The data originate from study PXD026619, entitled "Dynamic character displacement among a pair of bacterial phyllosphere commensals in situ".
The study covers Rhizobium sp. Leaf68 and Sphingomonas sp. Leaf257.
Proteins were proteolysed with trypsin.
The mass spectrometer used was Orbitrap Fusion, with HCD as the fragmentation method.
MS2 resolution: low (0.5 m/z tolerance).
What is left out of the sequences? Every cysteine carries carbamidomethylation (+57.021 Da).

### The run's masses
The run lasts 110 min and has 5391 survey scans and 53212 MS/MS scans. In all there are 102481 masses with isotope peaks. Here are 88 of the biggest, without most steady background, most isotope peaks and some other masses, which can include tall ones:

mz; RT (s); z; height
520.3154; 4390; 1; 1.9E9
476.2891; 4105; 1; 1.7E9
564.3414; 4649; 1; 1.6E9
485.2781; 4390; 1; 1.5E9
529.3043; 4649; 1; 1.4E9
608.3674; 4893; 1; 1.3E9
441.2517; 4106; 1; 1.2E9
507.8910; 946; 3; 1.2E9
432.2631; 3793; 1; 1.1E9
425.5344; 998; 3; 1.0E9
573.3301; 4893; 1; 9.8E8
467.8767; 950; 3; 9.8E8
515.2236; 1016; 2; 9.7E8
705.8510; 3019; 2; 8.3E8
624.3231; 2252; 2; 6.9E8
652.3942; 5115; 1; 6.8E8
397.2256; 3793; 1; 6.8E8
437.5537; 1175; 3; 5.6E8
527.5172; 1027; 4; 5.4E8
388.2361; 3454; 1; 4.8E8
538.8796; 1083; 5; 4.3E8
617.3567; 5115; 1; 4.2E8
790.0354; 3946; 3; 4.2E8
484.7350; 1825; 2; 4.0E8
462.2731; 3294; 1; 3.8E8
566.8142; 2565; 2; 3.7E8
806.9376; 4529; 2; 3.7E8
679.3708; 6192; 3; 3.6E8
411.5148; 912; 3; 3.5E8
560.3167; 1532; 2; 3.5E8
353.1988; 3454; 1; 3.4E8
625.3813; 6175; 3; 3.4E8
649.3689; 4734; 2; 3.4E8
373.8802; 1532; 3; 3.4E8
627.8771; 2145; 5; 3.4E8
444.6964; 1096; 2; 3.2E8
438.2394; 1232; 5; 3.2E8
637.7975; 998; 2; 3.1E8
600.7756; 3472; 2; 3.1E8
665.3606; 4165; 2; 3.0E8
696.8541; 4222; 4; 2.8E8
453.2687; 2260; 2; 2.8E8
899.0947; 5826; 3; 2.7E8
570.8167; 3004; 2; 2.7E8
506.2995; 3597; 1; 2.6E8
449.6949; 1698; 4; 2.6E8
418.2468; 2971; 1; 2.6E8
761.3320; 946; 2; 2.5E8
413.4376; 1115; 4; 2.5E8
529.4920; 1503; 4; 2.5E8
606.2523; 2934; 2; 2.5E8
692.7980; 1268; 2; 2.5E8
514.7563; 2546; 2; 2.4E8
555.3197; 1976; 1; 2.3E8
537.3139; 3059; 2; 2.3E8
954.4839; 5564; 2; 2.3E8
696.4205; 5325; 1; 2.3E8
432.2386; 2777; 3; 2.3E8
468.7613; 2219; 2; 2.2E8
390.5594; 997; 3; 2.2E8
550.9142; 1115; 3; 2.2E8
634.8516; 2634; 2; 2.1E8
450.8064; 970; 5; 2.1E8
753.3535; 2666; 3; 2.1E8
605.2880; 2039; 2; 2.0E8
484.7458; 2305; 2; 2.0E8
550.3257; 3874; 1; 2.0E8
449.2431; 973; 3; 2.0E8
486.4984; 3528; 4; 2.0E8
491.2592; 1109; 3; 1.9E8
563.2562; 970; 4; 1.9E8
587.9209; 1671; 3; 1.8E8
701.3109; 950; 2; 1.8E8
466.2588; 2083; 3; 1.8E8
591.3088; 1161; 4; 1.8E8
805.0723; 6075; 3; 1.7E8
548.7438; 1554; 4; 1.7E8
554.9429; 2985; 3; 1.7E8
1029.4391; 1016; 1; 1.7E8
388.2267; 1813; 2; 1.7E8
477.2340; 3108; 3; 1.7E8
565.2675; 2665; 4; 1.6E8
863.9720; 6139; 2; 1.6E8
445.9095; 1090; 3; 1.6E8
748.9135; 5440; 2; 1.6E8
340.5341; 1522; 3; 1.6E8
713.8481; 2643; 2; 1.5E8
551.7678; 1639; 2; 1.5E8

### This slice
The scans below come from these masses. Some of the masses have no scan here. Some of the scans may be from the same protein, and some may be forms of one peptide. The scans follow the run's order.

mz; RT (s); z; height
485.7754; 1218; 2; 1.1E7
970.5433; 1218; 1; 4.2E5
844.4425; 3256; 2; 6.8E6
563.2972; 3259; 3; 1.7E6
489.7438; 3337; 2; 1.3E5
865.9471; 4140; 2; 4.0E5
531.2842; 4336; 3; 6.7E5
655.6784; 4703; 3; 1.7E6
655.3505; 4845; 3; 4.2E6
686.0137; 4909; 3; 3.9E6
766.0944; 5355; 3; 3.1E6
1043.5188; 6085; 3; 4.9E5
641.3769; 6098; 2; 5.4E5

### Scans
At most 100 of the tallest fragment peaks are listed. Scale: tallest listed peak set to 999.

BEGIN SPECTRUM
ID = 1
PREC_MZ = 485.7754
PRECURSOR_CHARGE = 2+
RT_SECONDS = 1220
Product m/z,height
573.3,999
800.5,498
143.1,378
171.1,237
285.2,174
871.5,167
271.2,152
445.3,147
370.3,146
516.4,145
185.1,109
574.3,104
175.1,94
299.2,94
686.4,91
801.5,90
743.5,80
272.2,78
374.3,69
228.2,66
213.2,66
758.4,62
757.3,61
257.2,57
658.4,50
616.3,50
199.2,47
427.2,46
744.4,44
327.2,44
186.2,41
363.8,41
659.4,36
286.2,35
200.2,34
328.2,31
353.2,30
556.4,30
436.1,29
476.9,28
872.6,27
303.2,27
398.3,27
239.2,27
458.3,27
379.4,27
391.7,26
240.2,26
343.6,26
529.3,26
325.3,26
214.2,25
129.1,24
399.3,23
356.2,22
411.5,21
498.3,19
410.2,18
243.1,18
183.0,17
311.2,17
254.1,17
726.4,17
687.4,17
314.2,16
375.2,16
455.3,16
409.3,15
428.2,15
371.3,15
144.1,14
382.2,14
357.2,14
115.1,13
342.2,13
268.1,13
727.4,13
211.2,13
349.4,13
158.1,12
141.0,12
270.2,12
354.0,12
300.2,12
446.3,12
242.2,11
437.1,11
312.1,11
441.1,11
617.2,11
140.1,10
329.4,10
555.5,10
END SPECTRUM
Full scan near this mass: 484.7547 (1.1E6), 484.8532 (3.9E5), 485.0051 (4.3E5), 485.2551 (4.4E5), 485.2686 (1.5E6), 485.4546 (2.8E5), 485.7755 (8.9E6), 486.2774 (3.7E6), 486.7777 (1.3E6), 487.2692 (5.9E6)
Identified fragments:
a2+: 143.1
b2+: 171.1
y1+: 175.1
b3+: 228.2
a4+: 257.2
b4+: 285.2
y2+: 303.2
y3-H2O+: 356.2
a5+: 370.3
y3+: 374.3
y3+ isotope: 375.2
b5+: 398.3
y4+: 445.3
y4+ isotope: 446.3
y5+: 516.4
y6-NH3+: 556.4
y6+: 573.3
y6+ isotope: 574.3
y7+: 686.4
y7+ isotope: 687.4
y8+: 743.5
y8+ isotope: 744.4
y9+: 800.5
y9+ isotope: 801.5
y10+: 871.5
y10+ isotope: 872.6
Sequences that fit:
1) VAGGIGAAAQR, 99%
Source protein: Penicillin-binding protein activator (N4G62_15445, A0ABU5LU05, Sphingomonas sanguinis)

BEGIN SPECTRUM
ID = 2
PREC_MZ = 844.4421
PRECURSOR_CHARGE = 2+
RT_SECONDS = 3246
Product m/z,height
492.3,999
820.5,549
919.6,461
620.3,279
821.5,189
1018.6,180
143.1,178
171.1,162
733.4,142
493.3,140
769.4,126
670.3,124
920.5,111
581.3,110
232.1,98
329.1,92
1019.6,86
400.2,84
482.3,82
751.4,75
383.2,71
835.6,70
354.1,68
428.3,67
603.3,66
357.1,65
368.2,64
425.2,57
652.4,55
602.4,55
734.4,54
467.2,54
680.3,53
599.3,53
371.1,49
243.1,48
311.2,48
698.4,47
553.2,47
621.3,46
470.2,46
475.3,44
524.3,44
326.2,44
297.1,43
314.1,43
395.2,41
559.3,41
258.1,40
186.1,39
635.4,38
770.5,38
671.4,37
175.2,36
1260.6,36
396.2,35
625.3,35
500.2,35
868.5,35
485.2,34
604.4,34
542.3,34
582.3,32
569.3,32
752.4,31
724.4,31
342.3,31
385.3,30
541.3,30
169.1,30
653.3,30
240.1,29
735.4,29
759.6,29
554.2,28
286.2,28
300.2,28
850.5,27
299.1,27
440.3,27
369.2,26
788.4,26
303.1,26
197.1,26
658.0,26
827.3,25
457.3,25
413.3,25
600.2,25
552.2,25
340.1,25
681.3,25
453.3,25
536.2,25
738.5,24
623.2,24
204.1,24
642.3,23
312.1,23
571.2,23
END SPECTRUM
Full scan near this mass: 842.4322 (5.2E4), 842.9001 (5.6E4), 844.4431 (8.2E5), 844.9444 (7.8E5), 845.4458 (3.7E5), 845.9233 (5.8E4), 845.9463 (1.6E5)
Identified fragments:
a2+: 143.1
b2+: 171.1
y1+: 175.2
y2+: 232.1
b3+: 300.2
a4+: 329.1
b4+: 357.1
y3+: 395.2
a5+: 400.2
b5+: 428.3
a6+: 457.3
b6-H2O+: 467.2
y4-NH3+: 475.3
b6+: 485.2
y4+: 492.3
y4+ isotope: 493.3
b7-H2O+: 524.3
b7+: 542.3
y5-NH3+: 603.3
y5-NH3+ isotope: 604.4
y5+: 620.3
y5+ isotope: 621.3
b8+: 670.3
b8+ isotope: 671.4
y6+: 733.4
y6+ isotope: 734.4
b9-H2O+: 751.4
b9+: 769.4
b9+ isotope: 770.5
y7+: 820.5
y7+ isotope: 821.5
b10-H2O+: 850.5
b10+: 868.5
y8+: 919.6
y8+ isotope: 920.5
y9+: 1018.6
y9+ isotope: 1019.6
y12+: 1260.6
Sequences that fit:
1) AVEGAGGQVVSLQPYGR, 99%
Source protein: Penicillin-binding protein activator (N4G62_15445, A0ABU5LU05, Sphingomonas sanguinis)

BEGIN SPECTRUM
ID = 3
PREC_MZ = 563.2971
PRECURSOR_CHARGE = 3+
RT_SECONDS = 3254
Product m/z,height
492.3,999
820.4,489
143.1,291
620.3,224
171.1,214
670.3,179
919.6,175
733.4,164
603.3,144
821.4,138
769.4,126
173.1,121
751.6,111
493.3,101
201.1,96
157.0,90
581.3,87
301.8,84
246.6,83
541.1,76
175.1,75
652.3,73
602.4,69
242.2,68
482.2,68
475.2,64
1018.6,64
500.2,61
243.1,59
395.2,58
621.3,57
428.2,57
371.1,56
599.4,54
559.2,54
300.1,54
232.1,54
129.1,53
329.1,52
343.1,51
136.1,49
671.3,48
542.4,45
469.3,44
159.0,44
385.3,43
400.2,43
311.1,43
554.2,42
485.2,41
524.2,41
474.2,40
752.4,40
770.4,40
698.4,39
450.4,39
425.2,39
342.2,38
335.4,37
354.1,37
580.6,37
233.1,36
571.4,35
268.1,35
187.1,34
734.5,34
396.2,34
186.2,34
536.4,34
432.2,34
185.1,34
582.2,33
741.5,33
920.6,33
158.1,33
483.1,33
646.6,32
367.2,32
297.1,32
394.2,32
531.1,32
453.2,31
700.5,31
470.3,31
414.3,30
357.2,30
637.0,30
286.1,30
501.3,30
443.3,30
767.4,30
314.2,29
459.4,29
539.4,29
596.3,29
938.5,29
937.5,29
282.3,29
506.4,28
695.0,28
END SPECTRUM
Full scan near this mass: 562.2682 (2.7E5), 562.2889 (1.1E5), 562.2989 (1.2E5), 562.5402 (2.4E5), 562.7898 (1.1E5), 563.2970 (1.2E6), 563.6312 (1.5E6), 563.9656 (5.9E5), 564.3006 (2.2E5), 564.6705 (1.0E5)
Same neutral mass as scan 2, at another charge and at about the same time. The peaks in common include scan 2's y2+, y3+, y4+, y5+, y6+, y7+, y8+ and y9+.
Identified fragments:
Y immonium: 136.1
a2+: 143.1
y1-H2O+: 157.0
b2+: 171.1
y1+: 175.1
y2+: 232.1
y4++: 246.6
b3+: 300.1
b4+: 357.2
y3+: 395.2
b5+: 428.2
b6+: 485.2
y4+: 492.3
y4+ isotope: 493.3
y5-NH3+: 603.3
y5+: 620.3
y5+ isotope: 621.3
b8+: 670.3
b8+ isotope: 671.3
y6+: 733.4
y6+ isotope: 734.5
b9+: 769.4
b9+ isotope: 770.4
y7+: 820.4
y7+ isotope: 821.4
y8+: 919.6
y8+ isotope: 920.6
y9+: 1018.6
Sequences that fit:
1) AVEGAGGQVVSLQPYGR, 99%
Source protein: Penicillin-binding protein activator (N4G62_15445, A0ABU5LU05, Sphingomonas sanguinis)

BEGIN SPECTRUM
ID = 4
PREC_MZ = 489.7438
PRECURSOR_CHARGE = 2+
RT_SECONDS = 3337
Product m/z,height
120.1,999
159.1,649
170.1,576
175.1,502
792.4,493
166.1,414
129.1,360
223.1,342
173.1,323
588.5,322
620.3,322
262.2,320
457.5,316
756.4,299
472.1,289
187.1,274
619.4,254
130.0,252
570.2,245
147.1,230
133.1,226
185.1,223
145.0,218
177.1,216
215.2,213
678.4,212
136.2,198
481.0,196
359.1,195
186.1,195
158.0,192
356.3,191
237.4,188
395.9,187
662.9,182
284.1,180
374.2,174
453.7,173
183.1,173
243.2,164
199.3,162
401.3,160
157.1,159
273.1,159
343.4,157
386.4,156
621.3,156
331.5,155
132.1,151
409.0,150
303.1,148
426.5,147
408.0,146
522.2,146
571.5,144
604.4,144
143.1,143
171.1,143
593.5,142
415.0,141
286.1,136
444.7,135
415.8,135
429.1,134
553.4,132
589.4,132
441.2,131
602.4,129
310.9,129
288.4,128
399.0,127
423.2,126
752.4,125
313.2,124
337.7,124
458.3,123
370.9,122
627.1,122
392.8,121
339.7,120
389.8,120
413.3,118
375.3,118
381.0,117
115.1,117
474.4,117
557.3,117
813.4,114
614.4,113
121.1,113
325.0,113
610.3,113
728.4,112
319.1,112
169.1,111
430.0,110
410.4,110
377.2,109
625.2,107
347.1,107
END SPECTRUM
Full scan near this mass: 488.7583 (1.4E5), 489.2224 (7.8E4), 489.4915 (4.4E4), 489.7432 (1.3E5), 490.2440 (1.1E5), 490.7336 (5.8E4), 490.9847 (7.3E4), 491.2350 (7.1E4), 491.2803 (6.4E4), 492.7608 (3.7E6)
Identified fragments:
F immonium: 120.1
y1+: 166.1
y2+: 223.1
a2+: 273.1
b2-NH3+: 284.1
y5+: 522.2
b5-NH3+: 610.3
y6+: 678.4
b6+: 756.4
y7+: 792.4
b7+: 813.4
Sequences that fit:
1) WNRIGEGF, 99%
Source protein: Signal peptidase I (NS258_07735, A0A147J9D0, Sphingomonas sanguinis)

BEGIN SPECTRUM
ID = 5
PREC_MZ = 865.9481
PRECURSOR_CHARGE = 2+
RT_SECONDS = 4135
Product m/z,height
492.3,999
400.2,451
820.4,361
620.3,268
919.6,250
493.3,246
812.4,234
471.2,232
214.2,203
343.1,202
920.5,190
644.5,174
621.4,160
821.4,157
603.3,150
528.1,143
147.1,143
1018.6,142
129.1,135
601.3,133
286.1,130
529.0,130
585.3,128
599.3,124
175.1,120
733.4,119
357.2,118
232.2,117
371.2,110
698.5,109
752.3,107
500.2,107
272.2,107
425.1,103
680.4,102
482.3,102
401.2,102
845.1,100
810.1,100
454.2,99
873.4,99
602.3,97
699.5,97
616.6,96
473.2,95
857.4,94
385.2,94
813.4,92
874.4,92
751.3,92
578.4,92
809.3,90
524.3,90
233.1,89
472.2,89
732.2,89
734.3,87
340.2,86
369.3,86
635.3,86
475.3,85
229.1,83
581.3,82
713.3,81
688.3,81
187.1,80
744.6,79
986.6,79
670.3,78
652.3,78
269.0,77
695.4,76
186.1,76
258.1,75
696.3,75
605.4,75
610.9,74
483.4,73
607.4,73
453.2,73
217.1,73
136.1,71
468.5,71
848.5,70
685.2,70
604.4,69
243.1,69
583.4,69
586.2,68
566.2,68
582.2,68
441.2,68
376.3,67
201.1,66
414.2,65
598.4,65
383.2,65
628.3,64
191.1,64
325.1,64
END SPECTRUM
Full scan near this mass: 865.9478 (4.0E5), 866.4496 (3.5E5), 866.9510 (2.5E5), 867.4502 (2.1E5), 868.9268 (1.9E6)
Against scan 2, the neutral mass is about 43.01 Da heavier. Recurring here: scan 2's y1+, y2+, y4+, y5+, y6+, y7+, y8+ and y9+. Moved by the same mass: that scan's b2+ to 214.2, b3+ to 343.1, b4+ to 400.2, b5+ to 471.2, b7+ to 585.3.
Identified fragments:
Y immonium: 136.1
y1+: 175.1
a2+: 186.1
b2+: 214.2
y2+: 232.2
b3-H2O+: 325.1
b3+: 343.1
b4-NH3+: 383.2
b4+: 400.2
b4+ isotope: 401.2
b5-H2O+: 453.2
b5+: 471.2
b5+ isotope: 472.2
y4+: 492.3
y4+ isotope: 493.3
b7+: 585.3
y5-NH3+: 603.3
y5-NH3+ isotope: 604.4
y5+: 620.3
b8+: 713.3
y6+: 733.4
b9+: 812.4
b9+ isotope: 813.4
y7+: 820.4
y7+ isotope: 821.4
y8+: 919.6
y9+: 1018.6
Sequences that fit:
1) (+43.01)-AVEGAGGQVVSLQPYGR, 85%
Source protein: Penicillin-binding protein activator (N4G62_15445, A0ABU5LU05, Sphingomonas sanguinis)

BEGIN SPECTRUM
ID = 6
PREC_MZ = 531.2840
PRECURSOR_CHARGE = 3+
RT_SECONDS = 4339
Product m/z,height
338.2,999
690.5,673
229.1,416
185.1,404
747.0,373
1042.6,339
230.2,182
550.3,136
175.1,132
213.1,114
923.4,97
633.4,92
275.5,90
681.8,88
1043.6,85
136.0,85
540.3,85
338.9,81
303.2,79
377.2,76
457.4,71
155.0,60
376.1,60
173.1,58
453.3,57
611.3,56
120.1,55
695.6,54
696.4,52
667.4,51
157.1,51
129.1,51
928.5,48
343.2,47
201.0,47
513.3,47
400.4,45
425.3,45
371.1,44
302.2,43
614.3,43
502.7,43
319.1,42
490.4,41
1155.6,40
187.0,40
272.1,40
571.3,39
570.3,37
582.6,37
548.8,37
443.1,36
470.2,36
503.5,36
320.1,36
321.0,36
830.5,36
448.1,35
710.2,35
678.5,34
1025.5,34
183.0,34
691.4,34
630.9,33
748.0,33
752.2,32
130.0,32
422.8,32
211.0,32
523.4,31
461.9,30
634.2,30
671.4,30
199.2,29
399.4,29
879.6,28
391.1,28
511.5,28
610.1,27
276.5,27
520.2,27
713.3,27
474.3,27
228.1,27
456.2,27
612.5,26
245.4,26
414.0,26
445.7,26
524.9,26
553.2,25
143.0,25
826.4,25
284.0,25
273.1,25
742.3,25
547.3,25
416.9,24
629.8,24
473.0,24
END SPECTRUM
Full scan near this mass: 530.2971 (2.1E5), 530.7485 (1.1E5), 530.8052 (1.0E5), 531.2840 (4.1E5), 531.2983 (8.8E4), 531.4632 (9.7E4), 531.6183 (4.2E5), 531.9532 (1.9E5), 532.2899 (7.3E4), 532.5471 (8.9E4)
Identified fragments:
Y immonium: 136.0
y1-H2O+: 157.1
y1+: 175.1
a2+: 185.1
b2+: 213.1
y4++: 275.5
y2+: 338.2
b4+: 513.3
y8++: 540.3
y4+: 550.3
y9++: 633.4
y10-NH3++ or y10-H2O++: 681.8
y10++: 690.5
y5+: 713.3
y11++: 747.0
y6+: 826.4
b7+: 879.6
y7+: 923.4
b8+: 1042.6
b8+ isotope: 1043.6
Sequences that fit:
1) VLNWRPLYPDYR, 99%
Source protein: NAD(P)-dependent oxidoreductase (N4G62_12175, A0ABU5LS68, Sphingomonas sanguinis)

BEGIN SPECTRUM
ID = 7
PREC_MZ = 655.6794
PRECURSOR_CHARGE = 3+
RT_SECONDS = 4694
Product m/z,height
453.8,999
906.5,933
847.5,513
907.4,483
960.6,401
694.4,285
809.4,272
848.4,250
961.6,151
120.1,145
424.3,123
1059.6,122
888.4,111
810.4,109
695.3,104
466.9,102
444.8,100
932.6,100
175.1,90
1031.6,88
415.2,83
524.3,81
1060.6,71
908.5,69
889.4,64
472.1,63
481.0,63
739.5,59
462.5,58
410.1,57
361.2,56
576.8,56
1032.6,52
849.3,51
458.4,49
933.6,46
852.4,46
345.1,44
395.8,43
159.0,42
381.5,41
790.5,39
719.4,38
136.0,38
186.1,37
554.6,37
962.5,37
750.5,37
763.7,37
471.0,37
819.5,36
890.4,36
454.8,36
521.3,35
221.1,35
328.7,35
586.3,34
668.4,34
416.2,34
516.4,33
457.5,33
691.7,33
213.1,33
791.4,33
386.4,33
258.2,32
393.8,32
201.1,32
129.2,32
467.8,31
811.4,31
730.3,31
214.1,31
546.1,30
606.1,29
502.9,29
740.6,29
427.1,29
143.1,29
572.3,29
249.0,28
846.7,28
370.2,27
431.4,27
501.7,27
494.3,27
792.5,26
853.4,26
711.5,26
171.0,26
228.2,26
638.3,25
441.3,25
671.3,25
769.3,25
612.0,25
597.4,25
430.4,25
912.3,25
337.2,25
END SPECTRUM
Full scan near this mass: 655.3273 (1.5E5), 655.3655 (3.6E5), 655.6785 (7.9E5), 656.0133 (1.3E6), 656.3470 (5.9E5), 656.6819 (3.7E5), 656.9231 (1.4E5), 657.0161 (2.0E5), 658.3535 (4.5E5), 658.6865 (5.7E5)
Identified fragments:
F immonium: 120.1
y1+: 175.1
y3+: 361.2
b4+: 370.2
b9-H2O++: 415.2
b9++: 424.3
y8++: 453.8
y4+: 524.3
b6+: 572.3
y6+: 694.4
y6+ isotope: 695.3
b7+: 719.4
b8+: 790.5
y7+: 809.4
y7+ isotope: 810.4
b9+: 847.5
b9+ isotope: 848.4
y8-H2O+: 888.4
y8+: 906.5
y8+ isotope: 907.4
b10+: 960.6
b10+ isotope: 961.6
a11+: 1031.6
b11+: 1059.6
b11+ isotope: 1060.6
Sequences that fit:
1) GRGVTTFAGLVPN(+0.98)GLYGER, 90%
Source protein: Penicillin-binding protein activator (N4G62_15445, A0ABU5LU05, Sphingomonas sanguinis)

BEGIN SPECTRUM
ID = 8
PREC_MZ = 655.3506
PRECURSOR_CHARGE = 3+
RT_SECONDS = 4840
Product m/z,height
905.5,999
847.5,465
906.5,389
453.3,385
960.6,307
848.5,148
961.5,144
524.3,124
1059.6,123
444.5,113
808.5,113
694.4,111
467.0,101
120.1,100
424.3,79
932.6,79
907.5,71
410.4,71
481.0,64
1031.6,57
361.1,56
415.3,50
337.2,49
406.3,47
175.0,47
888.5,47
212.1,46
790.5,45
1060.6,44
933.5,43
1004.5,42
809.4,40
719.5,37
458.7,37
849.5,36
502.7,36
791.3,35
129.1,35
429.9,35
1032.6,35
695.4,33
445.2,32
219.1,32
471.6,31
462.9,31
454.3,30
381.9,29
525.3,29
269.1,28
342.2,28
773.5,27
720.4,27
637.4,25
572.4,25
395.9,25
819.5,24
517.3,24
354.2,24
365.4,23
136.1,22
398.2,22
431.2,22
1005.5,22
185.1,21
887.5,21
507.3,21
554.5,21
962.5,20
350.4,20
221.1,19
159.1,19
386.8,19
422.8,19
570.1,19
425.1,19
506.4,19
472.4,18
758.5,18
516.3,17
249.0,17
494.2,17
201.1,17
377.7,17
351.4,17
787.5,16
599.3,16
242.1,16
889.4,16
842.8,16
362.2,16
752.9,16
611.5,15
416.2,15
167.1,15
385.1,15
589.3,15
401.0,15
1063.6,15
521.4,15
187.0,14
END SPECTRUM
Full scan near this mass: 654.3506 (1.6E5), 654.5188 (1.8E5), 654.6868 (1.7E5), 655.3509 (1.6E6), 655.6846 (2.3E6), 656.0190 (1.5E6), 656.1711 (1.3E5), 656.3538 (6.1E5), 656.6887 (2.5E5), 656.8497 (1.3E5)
Compared with scan 7, this peptide measures about 0.99 Da lighter. Shared peaks include that scan's b7+, b8+, b9++, b10+, b11+, y3+, y4+ and y6+.
Identified fragments:
F immonium: 120.1
y3+: 361.1
y3+ isotope: 362.2
b9++: 424.3
b5-H2O+ or y8++: 453.3
b10++: 481.0
y4-NH3+: 507.3
y4+: 524.3
y4+ isotope: 525.3
b6+: 572.4
y5+: 637.4
y6+: 694.4
y6+ isotope: 695.4
b7+: 719.5
b8+: 790.5
y7+: 808.5
y7+ isotope: 809.4
b9+ or y16++: 847.5
y8-H2O+: 887.5
y8+: 905.5
y8+ isotope: 906.5
b10+: 960.6
b10+ isotope: 961.5
y9+: 1004.5
y9+ isotope: 1005.5
b11+: 1059.6
b11+ isotope: 1060.6
Sequences that fit:
1) GRGVTTFAGLVPNGLYGER, 99%
Source protein: Penicillin-binding protein activator (N4G62_15445, A0ABU5LU05, Sphingomonas sanguinis)

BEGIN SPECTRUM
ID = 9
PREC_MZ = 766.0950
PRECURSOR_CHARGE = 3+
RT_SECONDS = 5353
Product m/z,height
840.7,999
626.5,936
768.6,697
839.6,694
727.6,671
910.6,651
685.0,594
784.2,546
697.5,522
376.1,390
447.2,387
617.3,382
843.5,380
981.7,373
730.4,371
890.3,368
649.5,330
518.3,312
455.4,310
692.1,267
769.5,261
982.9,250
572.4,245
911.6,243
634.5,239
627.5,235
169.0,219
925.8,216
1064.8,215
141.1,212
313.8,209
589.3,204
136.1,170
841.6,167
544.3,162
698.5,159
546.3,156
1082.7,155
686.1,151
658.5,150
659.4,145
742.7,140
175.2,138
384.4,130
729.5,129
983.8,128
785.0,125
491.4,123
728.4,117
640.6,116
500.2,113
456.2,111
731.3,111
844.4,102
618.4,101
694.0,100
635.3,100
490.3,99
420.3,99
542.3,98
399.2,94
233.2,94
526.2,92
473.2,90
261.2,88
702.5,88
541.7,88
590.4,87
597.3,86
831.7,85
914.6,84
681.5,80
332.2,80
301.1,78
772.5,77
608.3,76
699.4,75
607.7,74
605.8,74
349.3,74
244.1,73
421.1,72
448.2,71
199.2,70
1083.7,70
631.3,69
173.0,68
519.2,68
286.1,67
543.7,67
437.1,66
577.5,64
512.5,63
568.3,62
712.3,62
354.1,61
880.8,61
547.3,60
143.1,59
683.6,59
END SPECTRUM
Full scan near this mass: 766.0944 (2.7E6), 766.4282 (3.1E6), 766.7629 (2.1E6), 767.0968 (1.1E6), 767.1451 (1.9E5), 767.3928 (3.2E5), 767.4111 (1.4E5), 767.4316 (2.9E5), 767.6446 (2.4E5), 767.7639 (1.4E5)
Identified fragments:
Y immonium: 136.1
a2+: 141.1
b2+: 169.0
y1+: 175.2
y2-NH3+: 286.1
y5++: 313.8
b3+: 332.2
y6++: 349.3
b4+: 447.2
b4+ isotope: 448.2
a5+: 490.3
y10++: 491.4
b5-H2O+: 500.2
y4-NH3+: 512.5
b5+: 518.3
b5+ isotope: 519.2
b12++: 572.4
y12++: 577.5
a6+: 589.3
y13++: 605.8
b6+: 617.3
b6+ isotope: 618.4
y5+: 626.5
y5+ isotope: 627.5
y14++: 634.5
b14-H2O++: 649.5
b14++: 658.5
b15-H2O++: 685.0
y15++: 692.1
b15++: 694.0
y6+: 697.5
y6+ isotope: 698.5
y16++: 727.6
b16++: 729.5
b7+: 730.4
b7+ isotope: 731.3
y7+: 768.6
y7+ isotope: 769.5
y17++: 784.2
y8+: 839.6
y18++: 840.7
b8+: 843.5
b8+ isotope: 844.4
y19++: 890.3
y9+: 910.6
y9+ isotope: 911.6
b9+: 914.6
y20++: 925.8
y10+: 981.7
y22++: 1064.8
y11+: 1082.7
y11+ isotope: 1083.7
Sequences that fit:
1) APYDAVLIADGGATAAAAAPIIKR, 50%
2) APYDAVLIADGGATAAAAAPILKR, 50%
The sequence fits with Ile and with Leu.
Source protein: Penicillin-binding protein activator (N4G62_15445, A0ABU5LU05, Sphingomonas sanguinis)

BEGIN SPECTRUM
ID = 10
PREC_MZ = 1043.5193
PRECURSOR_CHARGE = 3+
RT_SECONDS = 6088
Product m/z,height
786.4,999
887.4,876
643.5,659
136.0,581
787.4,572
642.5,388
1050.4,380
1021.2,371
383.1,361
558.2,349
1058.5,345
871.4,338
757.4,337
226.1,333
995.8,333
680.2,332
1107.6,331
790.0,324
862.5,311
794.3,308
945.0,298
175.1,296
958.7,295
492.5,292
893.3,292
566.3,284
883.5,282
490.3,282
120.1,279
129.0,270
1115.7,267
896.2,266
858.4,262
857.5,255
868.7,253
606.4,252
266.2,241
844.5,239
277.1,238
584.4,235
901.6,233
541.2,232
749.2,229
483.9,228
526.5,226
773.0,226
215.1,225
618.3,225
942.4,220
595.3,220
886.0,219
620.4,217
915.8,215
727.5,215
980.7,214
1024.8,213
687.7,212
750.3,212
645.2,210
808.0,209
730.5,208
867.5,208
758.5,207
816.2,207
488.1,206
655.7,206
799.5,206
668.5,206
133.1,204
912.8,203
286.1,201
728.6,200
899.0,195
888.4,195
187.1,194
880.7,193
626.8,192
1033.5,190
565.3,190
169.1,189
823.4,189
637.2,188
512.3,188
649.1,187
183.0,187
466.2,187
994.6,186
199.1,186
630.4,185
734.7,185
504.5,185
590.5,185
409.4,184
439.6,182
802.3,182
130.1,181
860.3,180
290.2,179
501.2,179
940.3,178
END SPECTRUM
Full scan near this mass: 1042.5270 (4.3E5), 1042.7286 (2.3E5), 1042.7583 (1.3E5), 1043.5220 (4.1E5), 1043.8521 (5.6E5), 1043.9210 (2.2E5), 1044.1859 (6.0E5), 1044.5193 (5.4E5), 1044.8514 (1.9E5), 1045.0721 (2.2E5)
Identified fragments:
F immonium: 120.1
Y immonium: 136.0
a2+: 169.1
y1+: 175.1
y2+: 290.2
y4+: 490.3
y5+: 618.3
b6+ or b13++: 643.5
b7+: 730.5
b16++: 757.4
y7+: 786.4
y7+ isotope: 787.4
b17++: 808.0
b8+: 844.5
y8+: 887.4
y8+ isotope: 888.4
b9-NH3+: 942.4
y9-NH3+: 1033.5
y9+: 1050.4
b10+: 1058.5
y10+: 1107.6
Sequences that fit:
1) VPVISFSNDVGVAGNGTYLMGYTPAQSIDR, 95%
Source protein: Penicillin-binding protein activator (N4G62_15445, A0ABU5LU05, Sphingomonas sanguinis)

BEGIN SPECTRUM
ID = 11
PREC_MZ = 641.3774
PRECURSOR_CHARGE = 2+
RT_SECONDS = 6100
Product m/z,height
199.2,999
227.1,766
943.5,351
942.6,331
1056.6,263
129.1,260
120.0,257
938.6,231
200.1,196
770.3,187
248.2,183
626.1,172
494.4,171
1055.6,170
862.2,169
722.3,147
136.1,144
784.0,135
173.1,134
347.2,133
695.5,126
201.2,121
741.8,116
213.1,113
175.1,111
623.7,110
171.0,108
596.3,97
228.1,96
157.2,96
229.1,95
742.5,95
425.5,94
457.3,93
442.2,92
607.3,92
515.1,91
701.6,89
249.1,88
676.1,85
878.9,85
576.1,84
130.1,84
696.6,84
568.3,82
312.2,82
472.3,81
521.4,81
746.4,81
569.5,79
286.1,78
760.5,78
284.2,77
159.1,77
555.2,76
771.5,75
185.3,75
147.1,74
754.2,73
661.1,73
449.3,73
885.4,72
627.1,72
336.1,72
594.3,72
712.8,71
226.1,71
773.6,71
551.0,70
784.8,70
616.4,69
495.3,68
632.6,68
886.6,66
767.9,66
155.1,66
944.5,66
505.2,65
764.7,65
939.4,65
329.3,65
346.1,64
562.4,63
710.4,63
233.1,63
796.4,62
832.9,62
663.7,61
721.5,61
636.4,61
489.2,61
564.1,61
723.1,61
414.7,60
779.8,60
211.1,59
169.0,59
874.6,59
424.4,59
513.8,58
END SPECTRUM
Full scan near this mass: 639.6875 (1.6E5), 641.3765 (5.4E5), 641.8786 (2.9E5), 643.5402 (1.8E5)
Identified fragments:
F immonium: 120.0
y1-H2O+: 129.1
Y immonium: 136.1
y1+: 147.1
a2+: 199.2
b2+: 227.1
y2+: 248.2
a3+: 312.2
y3-H2O+: 329.3
y3+: 347.2
y4+: 494.4
y4+ isotope: 495.3
y5+: 607.3
a7+: 760.5
y6+ or b7-H2O+: 770.3
y7+: 885.4
y8+: 942.6
y9+: 1055.6
Sequences that fit:
1) LLIGDYLFVTK, 99%
Source protein: Signal peptidase I (NS258_07735, A0A147J9D0, Sphingomonas sanguinis)

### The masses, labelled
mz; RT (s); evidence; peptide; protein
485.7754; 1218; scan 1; VAGGIGAAAQR; Penicillin-binding protein activator (A0ABU5LU05)
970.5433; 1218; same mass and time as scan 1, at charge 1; VAGGIGAAAQR; Penicillin-binding protein activator (A0ABU5LU05)
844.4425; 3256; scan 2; AVEGAGGQVVSLQPYGR; Penicillin-binding protein activator (A0ABU5LU05)
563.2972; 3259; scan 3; AVEGAGGQVVSLQPYGR; Penicillin-binding protein activator (A0ABU5LU05)
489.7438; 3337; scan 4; WNRIGEGF; Signal peptidase I (A0A147J9D0)
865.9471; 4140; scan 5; (+43.01)-AVEGAGGQVVSLQPYGR; Penicillin-binding protein activator (A0ABU5LU05)
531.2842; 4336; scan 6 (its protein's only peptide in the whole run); VLNWRPLYPDYR; NAD(P)-dependent oxidoreductase (A0ABU5LS68) (rests on one peptide)
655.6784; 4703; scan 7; GRGVTTFAGLVPN(+0.98)GLYGER; Penicillin-binding protein activator (A0ABU5LU05)
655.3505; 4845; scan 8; GRGVTTFAGLVPNGLYGER; Penicillin-binding protein activator (A0ABU5LU05)
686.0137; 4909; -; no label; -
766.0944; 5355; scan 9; APYDAVLIADGGATAAAAAPIIKR (I or L uncertain); Penicillin-binding protein activator (A0ABU5LU05)
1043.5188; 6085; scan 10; VPVISFSNDVGVAGNGTYLMGYTPAQSIDR; Penicillin-binding protein activator (A0ABU5LU05)
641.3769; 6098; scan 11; LLIGDYLFVTK; Signal peptidase I (A0A147J9D0)

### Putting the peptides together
- Scans 1, 2, 3, 5, 7, 8, 9 and 10: 5 peptides of Penicillin-binding protein activator (N4G62_15445, A0ABU5LU05, Sphingomonas sanguinis). These scans cover residues 136-165, 172-190, 198-225 and 230-253 of its 386 residues.
- Scans 4 and 11: 2 peptides of Signal peptidase I (NS258_07735, A0A147J9D0, Sphingomonas sanguinis). These scans cover residues 46-56 and 257-264 of its 264 residues.